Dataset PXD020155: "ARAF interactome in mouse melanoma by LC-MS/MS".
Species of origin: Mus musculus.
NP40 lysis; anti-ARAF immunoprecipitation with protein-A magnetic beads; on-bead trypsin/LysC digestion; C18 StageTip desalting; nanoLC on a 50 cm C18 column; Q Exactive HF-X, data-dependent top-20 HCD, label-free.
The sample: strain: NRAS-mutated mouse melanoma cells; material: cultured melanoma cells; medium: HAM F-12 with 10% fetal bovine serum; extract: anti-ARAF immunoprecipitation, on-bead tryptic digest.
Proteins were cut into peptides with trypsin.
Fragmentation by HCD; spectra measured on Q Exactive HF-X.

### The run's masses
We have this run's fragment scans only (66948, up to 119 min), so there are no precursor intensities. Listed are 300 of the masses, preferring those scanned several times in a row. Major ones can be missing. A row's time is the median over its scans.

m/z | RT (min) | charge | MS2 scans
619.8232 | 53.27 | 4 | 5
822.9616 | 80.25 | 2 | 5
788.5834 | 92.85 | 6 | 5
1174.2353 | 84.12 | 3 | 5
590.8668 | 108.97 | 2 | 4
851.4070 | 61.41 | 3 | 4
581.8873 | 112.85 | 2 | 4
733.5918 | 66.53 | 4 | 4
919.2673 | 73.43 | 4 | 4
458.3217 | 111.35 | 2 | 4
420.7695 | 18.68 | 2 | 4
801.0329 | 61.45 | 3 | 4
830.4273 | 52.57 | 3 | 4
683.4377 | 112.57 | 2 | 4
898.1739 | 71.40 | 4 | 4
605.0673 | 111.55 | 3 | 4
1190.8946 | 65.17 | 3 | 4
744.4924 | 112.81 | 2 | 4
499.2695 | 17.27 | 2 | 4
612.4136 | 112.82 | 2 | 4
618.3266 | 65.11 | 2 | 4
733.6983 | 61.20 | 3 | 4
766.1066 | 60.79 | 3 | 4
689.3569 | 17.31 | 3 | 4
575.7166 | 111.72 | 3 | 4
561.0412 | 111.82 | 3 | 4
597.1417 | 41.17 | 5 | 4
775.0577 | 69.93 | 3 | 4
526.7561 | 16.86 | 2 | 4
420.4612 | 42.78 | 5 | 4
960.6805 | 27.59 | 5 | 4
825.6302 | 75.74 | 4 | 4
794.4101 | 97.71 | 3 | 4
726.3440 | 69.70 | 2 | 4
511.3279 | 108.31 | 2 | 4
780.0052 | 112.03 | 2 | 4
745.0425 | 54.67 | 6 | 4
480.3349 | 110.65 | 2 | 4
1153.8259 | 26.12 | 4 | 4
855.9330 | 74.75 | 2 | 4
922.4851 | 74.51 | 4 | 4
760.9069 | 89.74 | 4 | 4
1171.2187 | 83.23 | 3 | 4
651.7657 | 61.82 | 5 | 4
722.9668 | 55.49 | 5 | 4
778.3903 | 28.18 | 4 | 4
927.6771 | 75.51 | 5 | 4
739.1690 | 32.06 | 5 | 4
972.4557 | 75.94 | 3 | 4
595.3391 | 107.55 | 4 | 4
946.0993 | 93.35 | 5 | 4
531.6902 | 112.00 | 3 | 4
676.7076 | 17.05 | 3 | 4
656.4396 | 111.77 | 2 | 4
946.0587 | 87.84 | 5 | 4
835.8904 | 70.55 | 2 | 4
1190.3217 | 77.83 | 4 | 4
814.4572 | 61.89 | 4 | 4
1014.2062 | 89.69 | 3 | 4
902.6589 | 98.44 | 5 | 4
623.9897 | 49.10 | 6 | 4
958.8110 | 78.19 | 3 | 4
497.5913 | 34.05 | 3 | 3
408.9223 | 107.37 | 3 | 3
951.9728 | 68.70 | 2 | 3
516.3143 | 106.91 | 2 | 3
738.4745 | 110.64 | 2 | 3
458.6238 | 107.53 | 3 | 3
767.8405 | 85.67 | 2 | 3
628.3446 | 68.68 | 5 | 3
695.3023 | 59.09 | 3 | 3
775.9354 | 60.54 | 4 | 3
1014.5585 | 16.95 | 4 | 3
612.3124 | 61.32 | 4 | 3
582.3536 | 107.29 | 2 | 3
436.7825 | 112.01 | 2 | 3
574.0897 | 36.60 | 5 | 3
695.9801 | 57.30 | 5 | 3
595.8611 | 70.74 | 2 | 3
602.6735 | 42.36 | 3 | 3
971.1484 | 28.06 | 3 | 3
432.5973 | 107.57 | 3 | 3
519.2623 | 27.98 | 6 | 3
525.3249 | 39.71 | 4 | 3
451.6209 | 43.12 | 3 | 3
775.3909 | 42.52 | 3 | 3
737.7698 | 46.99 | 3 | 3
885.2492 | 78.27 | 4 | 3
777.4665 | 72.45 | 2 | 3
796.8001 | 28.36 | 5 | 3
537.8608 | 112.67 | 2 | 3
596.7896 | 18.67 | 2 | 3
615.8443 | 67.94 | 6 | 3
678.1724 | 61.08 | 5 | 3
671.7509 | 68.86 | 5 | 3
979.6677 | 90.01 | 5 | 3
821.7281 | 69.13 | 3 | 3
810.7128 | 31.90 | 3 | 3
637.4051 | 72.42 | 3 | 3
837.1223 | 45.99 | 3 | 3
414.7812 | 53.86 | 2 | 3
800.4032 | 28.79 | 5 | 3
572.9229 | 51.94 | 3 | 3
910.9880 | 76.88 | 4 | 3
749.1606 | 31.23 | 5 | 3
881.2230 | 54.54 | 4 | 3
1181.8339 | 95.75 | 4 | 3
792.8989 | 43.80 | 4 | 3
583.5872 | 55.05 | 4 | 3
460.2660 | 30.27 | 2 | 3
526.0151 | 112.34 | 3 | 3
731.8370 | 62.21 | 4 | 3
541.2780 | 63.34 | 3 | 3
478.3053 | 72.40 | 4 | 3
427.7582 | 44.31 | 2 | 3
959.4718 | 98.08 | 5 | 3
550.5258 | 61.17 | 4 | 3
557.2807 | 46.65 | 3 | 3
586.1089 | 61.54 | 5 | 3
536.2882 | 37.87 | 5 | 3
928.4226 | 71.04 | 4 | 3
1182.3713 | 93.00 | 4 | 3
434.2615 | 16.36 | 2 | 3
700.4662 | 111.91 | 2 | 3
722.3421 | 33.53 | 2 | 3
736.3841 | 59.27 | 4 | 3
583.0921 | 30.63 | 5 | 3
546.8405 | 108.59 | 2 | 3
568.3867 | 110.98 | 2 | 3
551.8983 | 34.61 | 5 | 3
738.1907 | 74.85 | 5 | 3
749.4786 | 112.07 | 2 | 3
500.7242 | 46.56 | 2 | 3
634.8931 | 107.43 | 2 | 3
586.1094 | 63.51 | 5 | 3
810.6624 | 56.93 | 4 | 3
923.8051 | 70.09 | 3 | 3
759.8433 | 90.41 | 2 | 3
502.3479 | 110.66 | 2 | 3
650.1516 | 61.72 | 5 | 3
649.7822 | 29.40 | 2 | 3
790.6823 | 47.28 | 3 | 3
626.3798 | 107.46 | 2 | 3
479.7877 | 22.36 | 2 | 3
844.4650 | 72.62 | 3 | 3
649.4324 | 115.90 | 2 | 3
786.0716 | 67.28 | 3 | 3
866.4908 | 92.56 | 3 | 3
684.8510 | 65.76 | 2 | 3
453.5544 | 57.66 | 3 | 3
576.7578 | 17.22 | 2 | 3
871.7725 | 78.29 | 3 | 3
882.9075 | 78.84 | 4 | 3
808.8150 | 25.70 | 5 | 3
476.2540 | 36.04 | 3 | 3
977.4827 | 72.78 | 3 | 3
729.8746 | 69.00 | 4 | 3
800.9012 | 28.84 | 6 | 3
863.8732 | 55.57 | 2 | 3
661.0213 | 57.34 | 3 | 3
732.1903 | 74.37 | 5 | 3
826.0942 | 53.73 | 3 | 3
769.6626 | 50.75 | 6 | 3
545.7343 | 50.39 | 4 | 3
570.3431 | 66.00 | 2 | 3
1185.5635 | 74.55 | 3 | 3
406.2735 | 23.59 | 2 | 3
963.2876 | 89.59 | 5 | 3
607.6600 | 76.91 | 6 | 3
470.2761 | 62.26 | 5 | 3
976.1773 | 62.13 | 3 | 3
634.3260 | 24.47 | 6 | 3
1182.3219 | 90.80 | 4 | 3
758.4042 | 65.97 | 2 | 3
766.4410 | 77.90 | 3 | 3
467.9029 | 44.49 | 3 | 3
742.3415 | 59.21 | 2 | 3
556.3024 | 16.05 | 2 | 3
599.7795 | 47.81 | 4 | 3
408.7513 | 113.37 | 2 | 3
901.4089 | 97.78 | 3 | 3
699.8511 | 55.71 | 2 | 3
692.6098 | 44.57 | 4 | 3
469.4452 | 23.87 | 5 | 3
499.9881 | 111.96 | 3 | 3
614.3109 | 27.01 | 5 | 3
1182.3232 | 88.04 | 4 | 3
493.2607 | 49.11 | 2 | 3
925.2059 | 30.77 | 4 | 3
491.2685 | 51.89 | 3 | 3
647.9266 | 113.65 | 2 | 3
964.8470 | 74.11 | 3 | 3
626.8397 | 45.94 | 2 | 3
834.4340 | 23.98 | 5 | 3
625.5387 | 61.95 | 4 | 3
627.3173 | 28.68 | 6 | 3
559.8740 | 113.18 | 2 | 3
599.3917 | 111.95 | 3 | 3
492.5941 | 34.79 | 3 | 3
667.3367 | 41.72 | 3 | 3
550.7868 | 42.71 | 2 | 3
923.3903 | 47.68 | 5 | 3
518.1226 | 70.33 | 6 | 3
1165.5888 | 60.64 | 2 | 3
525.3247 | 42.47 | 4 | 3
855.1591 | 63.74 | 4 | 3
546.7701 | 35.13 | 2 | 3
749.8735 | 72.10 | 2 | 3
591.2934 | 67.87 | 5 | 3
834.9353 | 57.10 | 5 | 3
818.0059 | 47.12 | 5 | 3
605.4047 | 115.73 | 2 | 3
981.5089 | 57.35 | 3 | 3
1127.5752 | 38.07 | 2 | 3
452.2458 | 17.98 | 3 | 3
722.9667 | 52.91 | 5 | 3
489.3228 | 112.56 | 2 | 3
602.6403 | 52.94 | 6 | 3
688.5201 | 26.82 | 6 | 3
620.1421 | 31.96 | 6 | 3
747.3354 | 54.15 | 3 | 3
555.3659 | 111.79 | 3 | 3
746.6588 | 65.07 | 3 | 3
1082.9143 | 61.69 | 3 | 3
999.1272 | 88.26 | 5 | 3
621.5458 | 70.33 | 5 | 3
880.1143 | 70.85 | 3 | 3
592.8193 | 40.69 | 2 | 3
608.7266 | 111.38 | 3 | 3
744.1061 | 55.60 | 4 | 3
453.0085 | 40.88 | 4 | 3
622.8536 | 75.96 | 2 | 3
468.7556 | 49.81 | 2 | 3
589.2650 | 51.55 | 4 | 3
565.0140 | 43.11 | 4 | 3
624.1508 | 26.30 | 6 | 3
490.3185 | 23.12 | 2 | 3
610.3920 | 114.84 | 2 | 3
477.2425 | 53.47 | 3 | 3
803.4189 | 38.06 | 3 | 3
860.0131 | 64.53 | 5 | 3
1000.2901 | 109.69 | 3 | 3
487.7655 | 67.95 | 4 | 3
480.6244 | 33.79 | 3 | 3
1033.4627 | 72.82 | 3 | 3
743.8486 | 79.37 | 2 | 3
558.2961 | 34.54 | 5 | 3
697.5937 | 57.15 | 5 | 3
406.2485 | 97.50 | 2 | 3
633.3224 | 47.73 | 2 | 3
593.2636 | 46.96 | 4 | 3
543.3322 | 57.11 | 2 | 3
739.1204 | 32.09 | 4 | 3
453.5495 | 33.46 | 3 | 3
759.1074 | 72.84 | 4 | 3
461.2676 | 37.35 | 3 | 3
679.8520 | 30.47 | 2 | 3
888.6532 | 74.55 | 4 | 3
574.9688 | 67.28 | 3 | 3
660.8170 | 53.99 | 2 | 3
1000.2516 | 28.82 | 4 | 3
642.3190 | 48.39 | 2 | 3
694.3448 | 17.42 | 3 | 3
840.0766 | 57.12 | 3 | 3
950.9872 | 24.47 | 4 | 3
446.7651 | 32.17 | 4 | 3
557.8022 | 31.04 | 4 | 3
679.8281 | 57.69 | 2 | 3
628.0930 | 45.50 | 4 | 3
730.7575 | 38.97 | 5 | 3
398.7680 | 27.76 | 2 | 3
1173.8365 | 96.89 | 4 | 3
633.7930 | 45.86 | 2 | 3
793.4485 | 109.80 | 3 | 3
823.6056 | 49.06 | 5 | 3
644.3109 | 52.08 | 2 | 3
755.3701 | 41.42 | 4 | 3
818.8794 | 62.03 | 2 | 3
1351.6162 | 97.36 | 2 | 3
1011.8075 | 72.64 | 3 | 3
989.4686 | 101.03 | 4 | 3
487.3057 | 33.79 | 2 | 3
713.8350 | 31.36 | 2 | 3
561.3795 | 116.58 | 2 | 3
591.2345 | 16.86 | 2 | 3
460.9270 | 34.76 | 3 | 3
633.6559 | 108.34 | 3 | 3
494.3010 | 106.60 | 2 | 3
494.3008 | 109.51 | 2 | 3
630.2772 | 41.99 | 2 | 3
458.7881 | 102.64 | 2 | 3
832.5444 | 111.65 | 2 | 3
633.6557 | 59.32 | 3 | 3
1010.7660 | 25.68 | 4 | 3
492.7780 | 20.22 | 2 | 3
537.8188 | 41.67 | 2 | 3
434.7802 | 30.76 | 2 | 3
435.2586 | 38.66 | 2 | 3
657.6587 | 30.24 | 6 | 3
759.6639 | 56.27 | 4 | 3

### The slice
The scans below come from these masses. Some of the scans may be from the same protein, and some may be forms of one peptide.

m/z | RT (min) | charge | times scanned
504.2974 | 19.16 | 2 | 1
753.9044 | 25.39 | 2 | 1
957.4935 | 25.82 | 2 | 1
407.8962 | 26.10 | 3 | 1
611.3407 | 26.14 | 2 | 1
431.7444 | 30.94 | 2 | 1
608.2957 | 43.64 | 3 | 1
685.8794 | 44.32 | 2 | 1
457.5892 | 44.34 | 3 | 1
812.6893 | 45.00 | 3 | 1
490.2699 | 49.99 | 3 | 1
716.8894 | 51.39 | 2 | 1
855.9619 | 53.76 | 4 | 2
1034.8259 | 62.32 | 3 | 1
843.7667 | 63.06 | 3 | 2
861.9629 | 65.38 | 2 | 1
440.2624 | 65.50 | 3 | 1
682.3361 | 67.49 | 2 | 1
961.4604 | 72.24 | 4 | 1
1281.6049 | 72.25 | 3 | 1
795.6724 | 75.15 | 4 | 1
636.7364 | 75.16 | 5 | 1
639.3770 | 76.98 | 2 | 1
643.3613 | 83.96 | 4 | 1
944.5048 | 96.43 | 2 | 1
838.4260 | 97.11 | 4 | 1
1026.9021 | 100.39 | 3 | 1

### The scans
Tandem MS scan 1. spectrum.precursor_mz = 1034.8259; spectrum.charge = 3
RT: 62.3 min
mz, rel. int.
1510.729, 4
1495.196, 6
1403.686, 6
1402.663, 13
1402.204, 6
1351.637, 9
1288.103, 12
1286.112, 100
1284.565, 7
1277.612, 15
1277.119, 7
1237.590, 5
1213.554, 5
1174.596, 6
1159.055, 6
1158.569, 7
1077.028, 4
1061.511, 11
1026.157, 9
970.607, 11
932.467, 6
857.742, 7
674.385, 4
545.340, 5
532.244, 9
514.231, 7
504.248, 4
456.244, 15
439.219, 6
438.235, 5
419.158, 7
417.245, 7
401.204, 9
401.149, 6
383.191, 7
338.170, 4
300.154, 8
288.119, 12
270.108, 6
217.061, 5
Fragment matches:
mz,ion
417.245,y4
545.340,y5
674.385,y6
932.467,y8
1061.511,y9
1174.596,y10
1077.028,y18++
1158.569,y19++
1237.590,y21++
1286.112,y22++
1351.637,y23++
1495.196,y26++
300.154,b3
401.204,b4
532.244,b5
1277.119,y22-H2O++
1277.612,y22-NH3++
383.191,b4-H2O
514.231,b5-H2O
504.248,a5
270.108,internal GET-H2O
288.119,internal GET
419.158,internal GETM
Hits:
  IGETMPSAYSSRYEQDLIEEEEKAQAK (high, 99%)
From: MCG1035416 (mCG_1035416, A0ABJ3HKR0)

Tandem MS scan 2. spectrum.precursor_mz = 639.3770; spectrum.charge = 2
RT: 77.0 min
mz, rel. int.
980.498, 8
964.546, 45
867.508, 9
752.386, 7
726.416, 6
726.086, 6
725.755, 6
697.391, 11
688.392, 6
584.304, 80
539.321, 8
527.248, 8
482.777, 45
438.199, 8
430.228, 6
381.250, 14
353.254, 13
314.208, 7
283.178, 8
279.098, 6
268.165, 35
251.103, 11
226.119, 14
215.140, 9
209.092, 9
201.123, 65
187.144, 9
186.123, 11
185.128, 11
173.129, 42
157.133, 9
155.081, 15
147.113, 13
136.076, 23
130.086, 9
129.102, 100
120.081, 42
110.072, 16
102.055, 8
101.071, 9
Fragment matches:
mz,ion
147.113,y1
430.228,y4
584.304,y6
697.391,y7
964.546,y10
482.777,y10++
539.321,y11++
201.123,b2
314.208,b3
129.102,y1-H2O
130.086,y1-NH3
173.129,a2
155.081,internal PG
226.119,internal GPA
268.165,internal LPG
381.250,internal LLPG
438.199,internal PGPAD
Hits:
  SLLPGLLPGPADK (high, 99%)
From: Enhancer of mRNA-decapping protein 4 (Edc4, Q3UJB9)

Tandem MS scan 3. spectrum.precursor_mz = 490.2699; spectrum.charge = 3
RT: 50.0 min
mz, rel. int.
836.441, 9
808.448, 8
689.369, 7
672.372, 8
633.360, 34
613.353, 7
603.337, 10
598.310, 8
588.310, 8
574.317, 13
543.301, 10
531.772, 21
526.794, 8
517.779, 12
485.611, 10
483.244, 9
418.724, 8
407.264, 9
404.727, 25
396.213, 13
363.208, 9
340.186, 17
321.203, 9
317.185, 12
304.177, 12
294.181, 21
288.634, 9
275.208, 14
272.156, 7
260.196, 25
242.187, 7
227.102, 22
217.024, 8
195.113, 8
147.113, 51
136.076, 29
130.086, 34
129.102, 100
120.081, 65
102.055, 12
Fragment matches:
mz,ion
147.113,y1
294.181,y2
407.264,y3
633.360,y5
317.185,y5++
304.177,b2
689.369,b5
836.441,b6
418.724,b6++
531.772,b8++
588.310,b9++
129.102,y1-H2O
130.086,y1-NH3
574.317,y9-H2O++
543.301,b4-H2O
272.156,b4-H2O++
808.448,a6
227.102,internal PE
340.186,internal PEI
102.055,Imm-E
120.081,Imm-F
Hits:
  RFKEQFPEIFK (high, 99%)
From: MCG1035416 (mCG_1035416, A0ABJ3HKR0)

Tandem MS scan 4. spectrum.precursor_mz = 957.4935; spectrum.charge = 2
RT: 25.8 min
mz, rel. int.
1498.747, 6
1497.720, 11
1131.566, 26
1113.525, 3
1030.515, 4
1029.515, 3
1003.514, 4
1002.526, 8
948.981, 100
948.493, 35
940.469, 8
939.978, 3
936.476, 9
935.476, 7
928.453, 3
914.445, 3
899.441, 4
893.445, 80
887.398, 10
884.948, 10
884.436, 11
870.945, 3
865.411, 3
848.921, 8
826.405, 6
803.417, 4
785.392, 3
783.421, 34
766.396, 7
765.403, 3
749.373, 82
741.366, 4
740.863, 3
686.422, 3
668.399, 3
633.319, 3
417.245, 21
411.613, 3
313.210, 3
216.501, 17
Fragment matches:
mz,ion
417.245,y4
633.319,y6
803.417,y8
1002.526,y10
1131.566,y11
313.210,b2
668.399,b5
783.421,b6
1497.720,b13
749.373,b13++
848.921,b15++
884.436,b16++
914.445,y9-NH3
870.945,y16-NH3++
765.403,b6-H2O
766.396,b6-NH3
740.863,b13-NH3++
948.493,p-H2O++
948.981,p-NH3++
741.366,b13-NH3++ M+1
Hits:
  RRQVQDEAQGLTDAQAK (high, 99%)
From: MCG1035416 (mCG_1035416, A0ABJ3HKR0)

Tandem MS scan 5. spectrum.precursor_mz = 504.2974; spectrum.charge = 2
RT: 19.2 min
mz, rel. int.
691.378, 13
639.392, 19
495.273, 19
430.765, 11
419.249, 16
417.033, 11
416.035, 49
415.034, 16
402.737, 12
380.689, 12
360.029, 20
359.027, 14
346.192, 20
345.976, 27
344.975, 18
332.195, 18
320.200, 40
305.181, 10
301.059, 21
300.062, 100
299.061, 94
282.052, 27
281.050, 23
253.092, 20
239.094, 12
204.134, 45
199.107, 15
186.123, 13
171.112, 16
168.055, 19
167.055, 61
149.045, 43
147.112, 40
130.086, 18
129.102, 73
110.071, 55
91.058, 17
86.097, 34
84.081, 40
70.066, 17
Fragment matches:
mz,ion
147.112,y1
204.134,y2
430.765,y7++
691.378,b5
346.192,b5++
402.737,b6++
129.102,y1-H2O
130.086,y1-NH3
186.123,y2-H2O
84.081,Imm-K-NH3
86.097,Imm-L/I
110.071,Imm-H
Hits:
  FHRHLIGK (high, 99%)
From: Vigilin (Hdlbp, Q8VDJ3)

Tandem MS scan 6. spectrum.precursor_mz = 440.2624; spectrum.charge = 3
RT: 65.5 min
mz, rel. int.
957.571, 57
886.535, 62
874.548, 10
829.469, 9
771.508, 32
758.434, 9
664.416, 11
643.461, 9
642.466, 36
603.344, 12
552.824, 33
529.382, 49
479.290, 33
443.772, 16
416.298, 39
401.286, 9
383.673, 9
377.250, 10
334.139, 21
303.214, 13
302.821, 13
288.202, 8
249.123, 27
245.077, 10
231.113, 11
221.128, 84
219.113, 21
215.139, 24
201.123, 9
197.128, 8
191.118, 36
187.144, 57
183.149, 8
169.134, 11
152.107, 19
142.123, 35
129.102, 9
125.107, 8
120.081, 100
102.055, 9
Fragment matches:
mz,ion
303.214,y2
416.298,y3
529.382,y4
642.466,y5
771.508,y6
886.535,y7
443.772,y7++
957.571,y8
479.290,y8++
552.824,y9++
603.344,y10++
215.139,b2
129.102,y1-H2O
377.250,y6-H2O++
197.128,b2-H2O
187.144,a2
191.118,internal FA-CO
219.113,internal FA
221.128,internal TF-CO
231.113,internal TF-H2O
245.077,internal DE
249.123,internal TF
334.139,internal FAD
102.055,Imm-E
120.081,Imm-F
Hits:
  LTFADELILRK (high, 99%)
From: Isoform 2 of Uncharacterized protein KIAA1958 homolog (Q8C4P0-2)

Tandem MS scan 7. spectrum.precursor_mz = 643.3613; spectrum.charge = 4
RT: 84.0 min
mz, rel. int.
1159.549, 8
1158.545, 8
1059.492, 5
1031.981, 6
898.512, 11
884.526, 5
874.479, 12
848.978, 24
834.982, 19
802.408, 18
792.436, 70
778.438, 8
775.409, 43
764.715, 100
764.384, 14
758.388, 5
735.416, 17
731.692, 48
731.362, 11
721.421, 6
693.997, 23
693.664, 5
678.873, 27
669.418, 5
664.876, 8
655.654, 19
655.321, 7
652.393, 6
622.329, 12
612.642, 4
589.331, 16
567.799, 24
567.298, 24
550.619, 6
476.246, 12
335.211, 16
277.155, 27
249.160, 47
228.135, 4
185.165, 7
Fragment matches:
mz,ion
476.246,y4
589.331,y5
775.409,y6
874.479,y7
622.329,b11++
678.873,b12++
735.416,b13++
792.436,b14++
848.978,b15++
898.512,b16++
758.388,y6-NH3
Hits:
  RGLLSRYNPEGLLNLVWLNNTK (fairly high, 90%)
From: Isoform 2 of Uncharacterized protein KIAA1958 homolog (Q8C4P0-2)

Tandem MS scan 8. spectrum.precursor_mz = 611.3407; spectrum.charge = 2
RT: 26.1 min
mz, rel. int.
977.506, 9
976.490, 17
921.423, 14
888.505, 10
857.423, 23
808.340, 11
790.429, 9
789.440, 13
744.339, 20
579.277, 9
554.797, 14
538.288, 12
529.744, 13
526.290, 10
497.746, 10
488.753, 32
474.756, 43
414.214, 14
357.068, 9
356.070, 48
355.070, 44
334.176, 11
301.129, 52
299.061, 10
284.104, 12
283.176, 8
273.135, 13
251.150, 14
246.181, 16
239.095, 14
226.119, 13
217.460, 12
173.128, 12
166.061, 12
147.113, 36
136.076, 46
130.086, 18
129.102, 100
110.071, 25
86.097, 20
Fragment matches:
mz,ion
147.113,y1
246.181,y2
789.440,y6
888.505,y7
526.290,y8++
554.797,y9++
334.176,b3
976.490,b8
488.753,b8++
538.288,b9++
129.102,y1-H2O
130.086,y1-NH3
86.097,Imm-L/I
110.071,Imm-H
136.076,Imm-Y
Hits:
  LGYVSRYHVK (high, 99%)
From: Eukaryotic translation initiation factor 3 subunit D (Eif3d, O70194)

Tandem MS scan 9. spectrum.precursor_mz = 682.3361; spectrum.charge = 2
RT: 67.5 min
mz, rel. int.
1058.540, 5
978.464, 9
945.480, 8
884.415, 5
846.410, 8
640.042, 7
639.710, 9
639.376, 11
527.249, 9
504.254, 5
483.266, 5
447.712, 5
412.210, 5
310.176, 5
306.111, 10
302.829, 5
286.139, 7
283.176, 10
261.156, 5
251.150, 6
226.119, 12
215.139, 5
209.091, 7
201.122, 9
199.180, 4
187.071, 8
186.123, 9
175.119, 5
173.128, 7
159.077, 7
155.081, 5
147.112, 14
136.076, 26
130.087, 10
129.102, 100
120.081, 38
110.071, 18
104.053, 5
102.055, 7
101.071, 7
Fragment matches:
mz,ion
147.112,y1
310.176,y2
846.410,y6
945.480,y7
1058.540,y8
159.077,b2
306.111,b3
129.102,y1-H2O
130.087,y1-NH3
102.055,Imm-E
104.053,Imm-M
136.076,Imm-Y
Hits:
  TGM[Oxidation]LVEYMLYK (high, 99%)
From: MCG1035416 (mCG_1035416, A0ABJ3HKR0)

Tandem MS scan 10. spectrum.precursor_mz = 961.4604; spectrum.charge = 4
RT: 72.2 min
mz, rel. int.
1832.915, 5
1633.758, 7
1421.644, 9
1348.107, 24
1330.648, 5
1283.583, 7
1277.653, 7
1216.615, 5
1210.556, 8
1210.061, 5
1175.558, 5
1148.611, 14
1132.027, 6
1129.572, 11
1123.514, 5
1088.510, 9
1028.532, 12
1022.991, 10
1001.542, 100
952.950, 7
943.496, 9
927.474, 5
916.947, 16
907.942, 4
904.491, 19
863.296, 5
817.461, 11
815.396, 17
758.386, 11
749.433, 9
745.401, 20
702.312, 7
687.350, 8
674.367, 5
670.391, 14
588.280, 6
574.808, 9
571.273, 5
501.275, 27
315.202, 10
Fragment matches:
mz,ion
315.202,y3
670.391,y7
817.461,y8
904.491,y9
1001.542,y10
501.275,y10++
1148.611,y11
574.808,y11++
1277.653,y12
674.367,b6
745.401,b7
1028.532,b9
1129.572,b10
1216.615,b11
1330.648,b12
1633.758,b15
1832.915,b17
916.947,b17++
1022.991,b19++
1088.510,b20++
1132.027,b21++
1175.558,b22++
1283.583,b24++
1348.107,b25++
1421.644,b26++
907.942,b17-H2O++
1123.514,b21-NH3++
1210.061,b23-H2O++
1210.556,b23-NH3++
588.280,internal PSFGAQ
Hits:
  GFVVRDAPWTSNSSEKAPDMSSSEEFPSFGAQVAPK (fairly high, 90%)
From: Vigilin (Hdlbp, Q8VDJ3)

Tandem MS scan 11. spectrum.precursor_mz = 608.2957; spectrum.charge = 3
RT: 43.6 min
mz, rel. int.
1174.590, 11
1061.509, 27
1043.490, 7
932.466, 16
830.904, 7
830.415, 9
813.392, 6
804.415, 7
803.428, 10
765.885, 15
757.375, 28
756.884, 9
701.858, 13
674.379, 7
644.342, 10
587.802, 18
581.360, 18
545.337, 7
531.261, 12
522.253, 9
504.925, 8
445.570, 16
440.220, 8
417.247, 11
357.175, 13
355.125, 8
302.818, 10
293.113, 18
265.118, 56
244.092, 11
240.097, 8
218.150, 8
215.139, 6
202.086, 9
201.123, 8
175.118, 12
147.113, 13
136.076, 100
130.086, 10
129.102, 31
Compared with scan 1, this peptide measures about 1279.59 Da lighter. Shared peaks include scan 1's y4, y5, y6, y8, y9 and y10.
Fragment matches:
mz,ion
147.113,y1
218.150,y2
417.247,y4
545.337,y5
674.379,y6
803.428,y7
932.466,y8
1061.509,y9
531.261,y9++
1174.590,y10
587.802,y10++
644.342,y11++
701.858,y12++
765.885,y13++
830.415,y14++
293.113,b2
129.102,y1-H2O
130.086,y1-NH3
201.123,y2-NH3
1043.490,y9-H2O
522.253,y9-H2O++
756.884,y13-H2O++
757.375,y13-NH3++
265.118,a2
244.092,internal QD
357.175,internal QDL
136.076,Imm-Y
Hits:
  YEQDLIEEEEKAQAK (high, 99%)
From: MCG1035416 (mCG_1035416, A0ABJ3HKR0)

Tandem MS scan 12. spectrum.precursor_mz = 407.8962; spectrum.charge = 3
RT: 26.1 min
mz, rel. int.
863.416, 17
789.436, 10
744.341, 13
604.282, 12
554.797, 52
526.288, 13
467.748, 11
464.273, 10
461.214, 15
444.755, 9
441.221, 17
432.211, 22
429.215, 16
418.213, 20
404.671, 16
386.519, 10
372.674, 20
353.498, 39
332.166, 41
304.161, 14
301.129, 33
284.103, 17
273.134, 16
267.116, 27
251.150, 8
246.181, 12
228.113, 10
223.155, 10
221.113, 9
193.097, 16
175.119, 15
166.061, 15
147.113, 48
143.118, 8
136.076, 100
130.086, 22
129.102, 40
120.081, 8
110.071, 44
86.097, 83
The same neutral mass as scan 8, at another charge and at about the same time. Recurring here: that scan's y1, y2, y6, y8++ and y9++.
Fragment matches:
mz,ion
147.113,y1
246.181,y2
789.436,y6
444.755,y7++
526.288,y8++
554.797,y9++
129.102,y1-H2O
130.086,y1-NH3
143.118,a2
273.134,internal YH-CO
301.129,internal YH
86.097,Imm-L/I
110.071,Imm-H
136.076,Imm-Y
Hits:
  LGYVSRYHVK (high, 99%)
From: Eukaryotic translation initiation factor 3 subunit D (Eif3d, O70194)

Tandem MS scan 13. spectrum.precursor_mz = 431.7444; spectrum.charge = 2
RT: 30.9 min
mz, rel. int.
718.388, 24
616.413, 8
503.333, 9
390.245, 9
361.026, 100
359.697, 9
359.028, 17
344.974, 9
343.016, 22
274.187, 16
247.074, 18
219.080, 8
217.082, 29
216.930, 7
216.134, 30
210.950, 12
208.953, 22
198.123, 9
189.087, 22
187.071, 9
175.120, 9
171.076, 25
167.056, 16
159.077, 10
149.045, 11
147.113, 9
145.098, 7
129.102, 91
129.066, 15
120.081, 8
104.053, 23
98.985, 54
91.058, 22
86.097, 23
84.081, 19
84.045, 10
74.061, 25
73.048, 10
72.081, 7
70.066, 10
Fragment matches:
mz,ion
147.113,y1
390.245,y3
503.333,y4
616.413,y5
247.074,b2
129.102,y1-H2O
219.080,a2
84.081,Imm-K-NH3
86.097,Imm-L/I
104.053,Imm-M
Hits:
  MDLLSRK (fairly high, 90%)
From: MCG1035416 (mCG_1035416, A0ABJ3HKR0)

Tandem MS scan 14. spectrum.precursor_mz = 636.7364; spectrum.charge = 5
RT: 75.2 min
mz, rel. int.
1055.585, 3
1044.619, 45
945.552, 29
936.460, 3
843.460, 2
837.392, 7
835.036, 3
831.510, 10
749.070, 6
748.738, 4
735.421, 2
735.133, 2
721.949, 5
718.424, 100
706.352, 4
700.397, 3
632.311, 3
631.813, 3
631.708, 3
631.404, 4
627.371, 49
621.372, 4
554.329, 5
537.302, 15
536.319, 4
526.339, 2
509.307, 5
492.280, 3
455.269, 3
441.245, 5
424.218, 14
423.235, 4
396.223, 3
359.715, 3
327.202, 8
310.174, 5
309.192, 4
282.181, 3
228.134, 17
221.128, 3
Fragment matches:
mz,ion
748.738,y20+++
706.352,b6
837.392,b7
936.460,b8
749.070,y20+++ M+1
Hits:
  ASYRLDMVFGIELKEVQPHGQTYALVSK (low, 60%)
  something unlisted (low, 40%)
From: MCG1035416 (mCG_1035416, A0ABJ3HKR0), if the peptide is right
Probably mixed in: QVVNIPSFIVR (2+), giving b2 228.134, b3 327.202, b4 441.245, b5 554.329, y5 621.372, y6 718.424, y7 831.510, y8 945.552, y9 1044.619

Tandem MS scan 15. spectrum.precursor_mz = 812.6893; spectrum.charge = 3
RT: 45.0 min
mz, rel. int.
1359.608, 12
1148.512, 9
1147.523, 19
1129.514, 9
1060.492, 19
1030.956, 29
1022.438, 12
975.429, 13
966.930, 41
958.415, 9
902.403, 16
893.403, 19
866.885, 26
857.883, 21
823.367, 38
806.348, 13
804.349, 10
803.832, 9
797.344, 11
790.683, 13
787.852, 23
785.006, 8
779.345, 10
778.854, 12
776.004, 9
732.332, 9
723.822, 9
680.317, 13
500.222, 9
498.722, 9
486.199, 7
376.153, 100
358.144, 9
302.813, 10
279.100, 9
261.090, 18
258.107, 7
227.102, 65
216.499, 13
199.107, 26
Fragment matches:
mz,ion
279.100,y2
376.153,y3
500.222,b4
1060.492,b8
1147.523,b9
1359.608,b11
723.822,b12++
787.852,b13++
823.367,b14++
866.885,b15++
902.403,b16++
966.930,b17++
1030.956,b18++
261.090,y2-H2O
358.144,y3-H2O
486.199,y4-H2O
1129.514,b9-H2O
778.854,b13-H2O++
779.345,b13-NH3++
857.883,b15-H2O++
893.403,b16-H2O++
958.415,b17-NH3++
1022.438,b18-NH3++
199.107,internal PE-CO
227.102,internal PE
258.107,internal EQ
Hits:
  TNFHQRFESPDSQASAEQPEM (high, 99%)
From: Vacuolar protein sorting-associated protein 26A (Vps26a, P40336)

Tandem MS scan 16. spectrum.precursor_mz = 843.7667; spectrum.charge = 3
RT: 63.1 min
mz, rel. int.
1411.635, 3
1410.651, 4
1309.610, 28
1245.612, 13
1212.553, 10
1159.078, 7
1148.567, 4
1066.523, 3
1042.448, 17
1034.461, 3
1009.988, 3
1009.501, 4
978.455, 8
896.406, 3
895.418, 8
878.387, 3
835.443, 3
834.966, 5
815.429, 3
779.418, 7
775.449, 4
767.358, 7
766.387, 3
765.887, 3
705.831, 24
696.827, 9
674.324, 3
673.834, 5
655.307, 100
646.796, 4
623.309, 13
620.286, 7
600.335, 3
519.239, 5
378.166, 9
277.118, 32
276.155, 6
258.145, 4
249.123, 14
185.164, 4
Fragment matches:
mz,ion
775.449,y6
600.335,y10++
765.887,y13++
815.429,y14++
1009.501,y17++
1159.078,y20++
185.164,a2
766.387,y13++ M+1
Hits:
  IVGELEQMVSEDVPLDHRVHAR (fairly high, 90%)
From: Vigilin (Hdlbp, Q8VDJ3)
Probably mixed in: FETPGIM[Oxidation]QFTNEEK (2+), giving y2 276.155, b2 277.118, b3 378.166, y4 519.239, y5 620.286, y6 767.358, y7 895.418, y8 1042.448, y10 1212.553, y11 1309.610

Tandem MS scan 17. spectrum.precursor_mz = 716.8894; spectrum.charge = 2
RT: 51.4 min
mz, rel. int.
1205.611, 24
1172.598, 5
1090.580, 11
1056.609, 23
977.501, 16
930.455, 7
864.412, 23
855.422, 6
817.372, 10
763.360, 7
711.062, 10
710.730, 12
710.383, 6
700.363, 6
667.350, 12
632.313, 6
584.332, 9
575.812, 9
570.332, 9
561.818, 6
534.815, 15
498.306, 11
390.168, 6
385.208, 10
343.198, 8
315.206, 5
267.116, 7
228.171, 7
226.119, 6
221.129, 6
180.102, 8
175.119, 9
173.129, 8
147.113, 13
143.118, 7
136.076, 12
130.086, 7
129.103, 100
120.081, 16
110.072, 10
Fragment matches:
mz,ion
147.113,y1
632.313,y5
763.360,y6
864.412,y7
977.501,y8
1090.580,y9
1205.611,y10
667.350,y11++
228.171,b2
343.198,b3
129.103,y1-H2O
130.086,y1-NH3
315.206,a3
Hits:
  VKDLLTMNEELK (high, 99%)
From: Transcription initiation factor TFIID subunit 13 (Taf13, P61216)

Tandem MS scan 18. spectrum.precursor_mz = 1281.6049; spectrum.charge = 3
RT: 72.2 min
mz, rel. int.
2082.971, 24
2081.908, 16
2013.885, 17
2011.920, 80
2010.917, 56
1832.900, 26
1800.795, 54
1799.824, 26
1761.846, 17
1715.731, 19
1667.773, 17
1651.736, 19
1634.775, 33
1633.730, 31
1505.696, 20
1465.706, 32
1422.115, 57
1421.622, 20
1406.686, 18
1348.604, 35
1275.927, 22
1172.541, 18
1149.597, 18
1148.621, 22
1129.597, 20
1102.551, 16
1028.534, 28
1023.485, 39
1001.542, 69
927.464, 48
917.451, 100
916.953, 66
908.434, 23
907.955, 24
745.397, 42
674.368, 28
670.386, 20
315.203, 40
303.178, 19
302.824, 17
Same neutral mass as scan 10, in a different charge state and at about the same time. Recurring here: that scan's b15, b17, b17++, b26++, y3, y7, y10 and y11.
Fragment matches:
mz,ion
315.203,y3
670.386,y7
1001.542,y10
1148.621,y11
1406.686,y13
1667.773,y16
2010.917,y19
2081.908,y20
674.368,b6
745.397,b7
1028.534,b9
1129.597,b10
1633.730,b15
1761.846,b16
1832.900,b17
916.953,b17++
1421.622,b26++
1348.604,y26-H2O++
907.955,b17-H2O++
908.434,b17-NH3++
1275.927,p-NH3+++
917.451,b17++ M+1
1422.115,b26++ M+1
2011.920,y19 M+1
Hits:
  GFVVRDAPWTSNSSEKAPDMSSSEEFPSFGAQVAPK (fairly high, 90%)
From: Vigilin (Hdlbp, Q8VDJ3)

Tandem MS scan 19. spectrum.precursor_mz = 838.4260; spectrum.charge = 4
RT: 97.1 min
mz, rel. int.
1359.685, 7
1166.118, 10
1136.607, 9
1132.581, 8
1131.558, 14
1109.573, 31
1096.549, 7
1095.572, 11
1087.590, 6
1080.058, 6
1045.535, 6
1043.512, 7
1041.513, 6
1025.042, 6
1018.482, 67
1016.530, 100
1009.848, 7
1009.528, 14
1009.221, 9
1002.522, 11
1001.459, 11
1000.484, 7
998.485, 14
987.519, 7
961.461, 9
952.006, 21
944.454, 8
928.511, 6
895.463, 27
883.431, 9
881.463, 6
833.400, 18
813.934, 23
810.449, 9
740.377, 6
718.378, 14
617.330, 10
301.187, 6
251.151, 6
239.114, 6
Fragment matches:
mz,ion
617.330,y6
718.378,y7
833.400,y8
961.461,y9
1018.482,y10
1131.558,y11
813.934,b14++
895.463,b15++
952.006,b16++
1016.530,b17++
1109.573,b18++
1166.118,b19++
1000.484,y10-H2O
1001.459,y10-NH3
Hits:
  WGDIRLRVTETGLEYLEWIGQDTGDLNAK with an M+2 precursor (fairly high, 90%)
From: Isoform 2 of Uncharacterized protein KIAA1958 homolog (Q8C4P0-2)

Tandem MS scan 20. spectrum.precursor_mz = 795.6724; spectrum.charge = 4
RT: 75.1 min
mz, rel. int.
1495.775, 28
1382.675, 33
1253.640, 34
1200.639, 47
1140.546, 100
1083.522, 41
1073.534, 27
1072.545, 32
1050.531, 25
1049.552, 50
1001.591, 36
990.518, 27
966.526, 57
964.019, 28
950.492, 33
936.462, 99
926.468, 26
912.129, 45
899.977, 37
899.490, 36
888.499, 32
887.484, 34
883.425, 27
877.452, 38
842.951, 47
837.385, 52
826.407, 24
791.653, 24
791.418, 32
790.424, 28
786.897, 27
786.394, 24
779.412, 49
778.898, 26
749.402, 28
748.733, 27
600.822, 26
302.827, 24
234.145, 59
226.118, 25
Fragment matches:
mz,ion
234.145,y2
966.526,y9
1200.639,y11
600.822,y11++
778.898,y14++
842.951,y15++
899.490,y16++
964.019,y17++
748.733,y20+++
837.385,b7
936.462,b8
1083.522,b9
1140.546,b10
1253.640,b11
1382.675,b12
1495.775,b13
990.518,b17++
912.129,b24+++
791.418,p-NH3++++
226.118,internal QP
Hits:
  ASYRLDMVFGIELKEVQPHGQTYALVSK (fairly high, 90%)
From: MCG1035416 (mCG_1035416, A0ABJ3HKR0)

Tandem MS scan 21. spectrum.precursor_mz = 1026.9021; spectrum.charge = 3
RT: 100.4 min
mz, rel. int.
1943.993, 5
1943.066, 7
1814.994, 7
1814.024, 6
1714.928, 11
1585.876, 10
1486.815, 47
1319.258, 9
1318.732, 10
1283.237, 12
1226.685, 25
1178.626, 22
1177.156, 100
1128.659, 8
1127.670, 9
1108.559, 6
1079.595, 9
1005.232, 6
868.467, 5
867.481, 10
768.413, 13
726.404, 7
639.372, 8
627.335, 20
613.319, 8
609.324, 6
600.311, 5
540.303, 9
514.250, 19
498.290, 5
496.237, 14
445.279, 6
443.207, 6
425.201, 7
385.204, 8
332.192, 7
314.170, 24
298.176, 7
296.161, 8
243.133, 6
Fragment matches:
mz,ion
332.192,y3
445.279,y4
1127.670,y9
1486.815,y12
1585.876,y13
1714.928,y14
1814.024,y15
1943.066,y16
1177.156,y20++
1226.685,y21++
1283.237,y22++
1318.732,y23++
314.170,b3
443.207,b4
514.250,b5
627.335,b6
726.404,b7
296.161,b3-H2O
425.201,b4-H2O
496.237,b5-H2O
609.324,b6-H2O
243.133,internal LE
298.176,internal PVT
540.303,internal PVTIE
639.372,internal PVTIEV
Hits:
  EALEALVPVTIEVEVPFDLHRYIIGQK (high, 99%)
From: Vigilin (Hdlbp, Q8VDJ3)

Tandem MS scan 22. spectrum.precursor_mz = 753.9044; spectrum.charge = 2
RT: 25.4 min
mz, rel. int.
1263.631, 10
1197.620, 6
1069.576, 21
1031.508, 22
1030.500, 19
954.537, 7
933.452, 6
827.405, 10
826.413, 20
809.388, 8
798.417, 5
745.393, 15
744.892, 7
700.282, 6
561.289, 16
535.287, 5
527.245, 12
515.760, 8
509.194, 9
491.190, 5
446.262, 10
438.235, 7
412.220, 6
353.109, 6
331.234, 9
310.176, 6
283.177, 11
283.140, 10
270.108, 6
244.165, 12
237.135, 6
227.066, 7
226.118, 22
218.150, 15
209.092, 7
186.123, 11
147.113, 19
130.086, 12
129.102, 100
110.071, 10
Fragment matches:
mz,ion
147.113,y1
310.176,y2
438.235,y3
954.537,b9
1069.576,b10
535.287,b10++
1197.620,b11
129.102,y1-H2O
130.086,y1-NH3
744.892,p-H2O++
745.393,p-NH3++
Hits:
  SGANINRIKDQYK (fairly high, 90%)
From: Vigilin (Hdlbp, Q8VDJ3)

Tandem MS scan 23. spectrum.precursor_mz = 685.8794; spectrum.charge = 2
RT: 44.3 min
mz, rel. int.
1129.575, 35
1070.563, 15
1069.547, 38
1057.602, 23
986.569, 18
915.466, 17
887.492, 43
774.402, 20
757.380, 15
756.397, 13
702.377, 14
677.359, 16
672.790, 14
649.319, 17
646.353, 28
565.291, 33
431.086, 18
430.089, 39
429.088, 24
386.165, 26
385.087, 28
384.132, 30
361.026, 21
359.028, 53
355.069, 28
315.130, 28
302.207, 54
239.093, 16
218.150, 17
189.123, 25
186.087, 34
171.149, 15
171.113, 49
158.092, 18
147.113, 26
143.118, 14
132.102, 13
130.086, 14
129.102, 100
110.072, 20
Fragment matches:
mz,ion
147.113,y1
218.150,y2
1129.575,y10
565.291,y10++
129.102,y1-H2O
130.086,y1-NH3
677.359,p-NH3++
Hits:
  KLPENLTLEDAK (fairly high, 90%)
From: Histone acetyltransferase KAT2A (Kat2a, Q9JHD2)
Probably mixed in: NAEAVLQGQGLSGK (2+), giving b2 186.087, b3 315.130, b4 386.165, y7 646.353, y9 887.492, y10 986.569, y11 1057.602

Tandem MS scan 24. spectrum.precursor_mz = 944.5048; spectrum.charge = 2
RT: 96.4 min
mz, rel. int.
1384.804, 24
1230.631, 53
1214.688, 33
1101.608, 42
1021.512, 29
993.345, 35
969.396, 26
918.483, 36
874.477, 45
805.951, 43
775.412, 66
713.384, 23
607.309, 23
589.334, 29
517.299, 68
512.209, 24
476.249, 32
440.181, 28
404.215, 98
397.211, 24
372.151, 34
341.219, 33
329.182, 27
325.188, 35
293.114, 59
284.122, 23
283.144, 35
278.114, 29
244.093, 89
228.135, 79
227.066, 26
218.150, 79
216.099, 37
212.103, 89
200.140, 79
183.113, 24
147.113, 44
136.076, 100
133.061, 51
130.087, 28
Against scan 7, the neutral mass is about 682.42 Da lighter. Recurring here: scan 7's y4, y5, y6 and y7.
Fragment matches:
mz,ion
147.113,y1
476.249,y4
589.334,y5
775.412,y6
874.477,y7
1101.608,y9
1214.688,y10
1384.804,y12
805.951,y14++
278.114,b2
130.087,y1-NH3
284.122,internal PEG
341.219,internal LLN
397.211,internal PEGL
136.076,Imm-Y
Hits:
  YNPEGLLNLVWLNNTK (high, 99%)
From: Isoform 2 of Uncharacterized protein KIAA1958 homolog (Q8C4P0-2)

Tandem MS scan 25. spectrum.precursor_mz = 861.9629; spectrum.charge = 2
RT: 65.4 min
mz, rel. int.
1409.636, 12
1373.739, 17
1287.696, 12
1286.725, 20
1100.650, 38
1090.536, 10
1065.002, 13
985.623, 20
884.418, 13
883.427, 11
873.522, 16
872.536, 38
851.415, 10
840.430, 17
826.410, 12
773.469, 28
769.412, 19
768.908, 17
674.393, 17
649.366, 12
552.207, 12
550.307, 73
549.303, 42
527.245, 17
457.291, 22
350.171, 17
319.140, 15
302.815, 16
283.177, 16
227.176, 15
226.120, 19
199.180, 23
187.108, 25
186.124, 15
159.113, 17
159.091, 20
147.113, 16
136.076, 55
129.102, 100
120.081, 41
Fragment matches:
mz,ion
147.113,y1
674.393,y6
773.469,y7
872.536,y8
985.623,y9
1100.650,y10
1286.725,y11
1373.739,y12
768.908,y13++
187.108,b2
350.171,b3
129.102,y1-H2O
159.113,a2
552.207,internal YSWD
136.076,Imm-Y
159.091,Imm-W
769.412,y13++ M+1
Hits:
  SVYSWDIVVQRVGSK (high, 99%)
From: Eukaryotic translation initiation factor 3 subunit D (Eif3d, O70194)

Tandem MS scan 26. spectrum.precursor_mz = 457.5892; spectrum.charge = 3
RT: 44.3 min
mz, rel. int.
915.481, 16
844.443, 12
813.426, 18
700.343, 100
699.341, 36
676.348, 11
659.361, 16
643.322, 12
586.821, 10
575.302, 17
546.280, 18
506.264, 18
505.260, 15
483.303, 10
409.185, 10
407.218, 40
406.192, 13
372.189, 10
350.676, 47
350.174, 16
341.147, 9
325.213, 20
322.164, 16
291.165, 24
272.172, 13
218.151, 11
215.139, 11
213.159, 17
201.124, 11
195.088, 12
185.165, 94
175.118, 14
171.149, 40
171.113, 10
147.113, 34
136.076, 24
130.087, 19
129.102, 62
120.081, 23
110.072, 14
Fragment matches:
mz,ion
147.113,y1
218.151,y2
575.302,y5
676.348,y6
129.102,y1-H2O
130.087,y1-NH3
201.124,y2-NH3
Hits:
  KLPENLTLEDAK (fairly high, 90%)
From: Histone acetyltransferase KAT2A (Kat2a, Q9JHD2)

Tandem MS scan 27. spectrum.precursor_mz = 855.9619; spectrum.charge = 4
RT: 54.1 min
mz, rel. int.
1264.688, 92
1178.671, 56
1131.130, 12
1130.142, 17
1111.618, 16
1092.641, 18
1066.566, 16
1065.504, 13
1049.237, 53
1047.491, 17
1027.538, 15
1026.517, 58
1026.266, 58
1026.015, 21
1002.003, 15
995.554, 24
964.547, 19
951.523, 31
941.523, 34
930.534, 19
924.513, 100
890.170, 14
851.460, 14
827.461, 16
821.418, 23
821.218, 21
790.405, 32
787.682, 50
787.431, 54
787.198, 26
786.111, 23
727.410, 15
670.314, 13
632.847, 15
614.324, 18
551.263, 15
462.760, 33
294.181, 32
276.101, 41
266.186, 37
Fragment matches: no assignments
Hits: no reliable match

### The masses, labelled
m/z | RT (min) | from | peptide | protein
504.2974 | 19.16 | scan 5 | FHRHLIGK | Hdlbp
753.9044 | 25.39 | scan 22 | SGANINRIKDQYK | Hdlbp
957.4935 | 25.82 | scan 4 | RRQVQDEAQGLTDAQAK | MCG1035416 (A0ABJ3HKR0)
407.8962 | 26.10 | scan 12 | LGYVSRYHVK | Eif3d
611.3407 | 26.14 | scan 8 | LGYVSRYHVK | Eif3d
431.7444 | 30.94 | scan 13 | MDLLSRK | MCG1035416 (A0ABJ3HKR0)
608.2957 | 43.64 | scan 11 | YEQDLIEEEEKAQAK | MCG1035416 (A0ABJ3HKR0)
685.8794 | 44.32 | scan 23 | KLPENLTLEDAK | Kat2a
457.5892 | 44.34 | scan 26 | KLPENLTLEDAK | Kat2a
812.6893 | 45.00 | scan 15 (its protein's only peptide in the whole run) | TNFHQRFESPDSQASAEQPEM | Vps26a (rests on one peptide)
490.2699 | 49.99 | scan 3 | RFKEQFPEIFK | MCG1035416 (A0ABJ3HKR0)
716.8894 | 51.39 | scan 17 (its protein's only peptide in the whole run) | VKDLLTMNEELK | Taf13 (rests on one peptide)
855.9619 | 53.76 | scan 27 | not assigned | -
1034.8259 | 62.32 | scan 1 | IGETMPSAYSSRYEQDLIEEEEKAQAK | MCG1035416 (A0ABJ3HKR0)
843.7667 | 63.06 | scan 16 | IVGELEQMVSEDVPLDHRVHAR | Hdlbp
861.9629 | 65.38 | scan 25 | SVYSWDIVVQRVGSK | Eif3d
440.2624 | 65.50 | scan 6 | LTFADELILRK | Isoform 2 of Uncharacterized protein KIAA1958 homolog (Q8C4P0-2)
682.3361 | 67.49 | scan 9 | TGM[Oxidation]LVEYMLYK | MCG1035416 (A0ABJ3HKR0)
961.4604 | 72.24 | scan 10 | GFVVRDAPWTSNSSEKAPDMSSSEEFPSFGAQVAPK | Hdlbp
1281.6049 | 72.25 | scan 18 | GFVVRDAPWTSNSSEKAPDMSSSEEFPSFGAQVAPK | Hdlbp
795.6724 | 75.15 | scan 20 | ASYRLDMVFGIELKEVQPHGQTYALVSK | MCG1035416 (A0ABJ3HKR0)
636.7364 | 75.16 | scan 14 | ASYRLDMVFGIELKEVQPHGQTYALVSK (uncertain) | MCG1035416 (A0ABJ3HKR0), if the peptide is right
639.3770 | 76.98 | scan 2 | SLLPGLLPGPADK | Edc4
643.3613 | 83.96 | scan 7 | RGLLSRYNPEGLLNLVWLNNTK | Isoform 2 of Uncharacterized protein KIAA1958 homolog (Q8C4P0-2)
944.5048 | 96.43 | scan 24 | YNPEGLLNLVWLNNTK | Isoform 2 of Uncharacterized protein KIAA1958 homolog (Q8C4P0-2)
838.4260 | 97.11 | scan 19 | WGDIRLRVTETGLEYLEWIGQDTGDLNAK with an M+2 precursor | Isoform 2 of Uncharacterized protein KIAA1958 homolog (Q8C4P0-2)
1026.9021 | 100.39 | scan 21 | EALEALVPVTIEVEVPFDLHRYIIGQK | Hdlbp

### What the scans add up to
- Scans 1, 3, 4, 9, 11, 13 and 20: 7 peptides of MCG1035416 (mCG_1035416, A0ABJ3HKR0). These scans cover residues 15-31, 103-120, 139-149, 151-178 and 290-316 of its 340 residues. Scan 14 may belong here too.
- Scans 5, 10, 16, 18, 21 and 22: 5 peptides of Vigilin (Hdlbp, Q8VDJ3). These scans cover residues 446-466, 965-991, 1120-1141 and 1225-1260 of its 1268 residues.
- Scans 6, 7, 19 and 24: 4 peptides of Isoform 2 of Uncharacterized protein KIAA1958 homolog (Q8C4P0-2). These scans cover residues 520-552 and 567-595 of its 737 residues.
- Scans 8, 12 and 25: 2 peptides of Eukaryotic translation initiation factor 3 subunit D (Eif3d, O70194). These scans cover residues 261-275 and 449-458 of its 548 residues.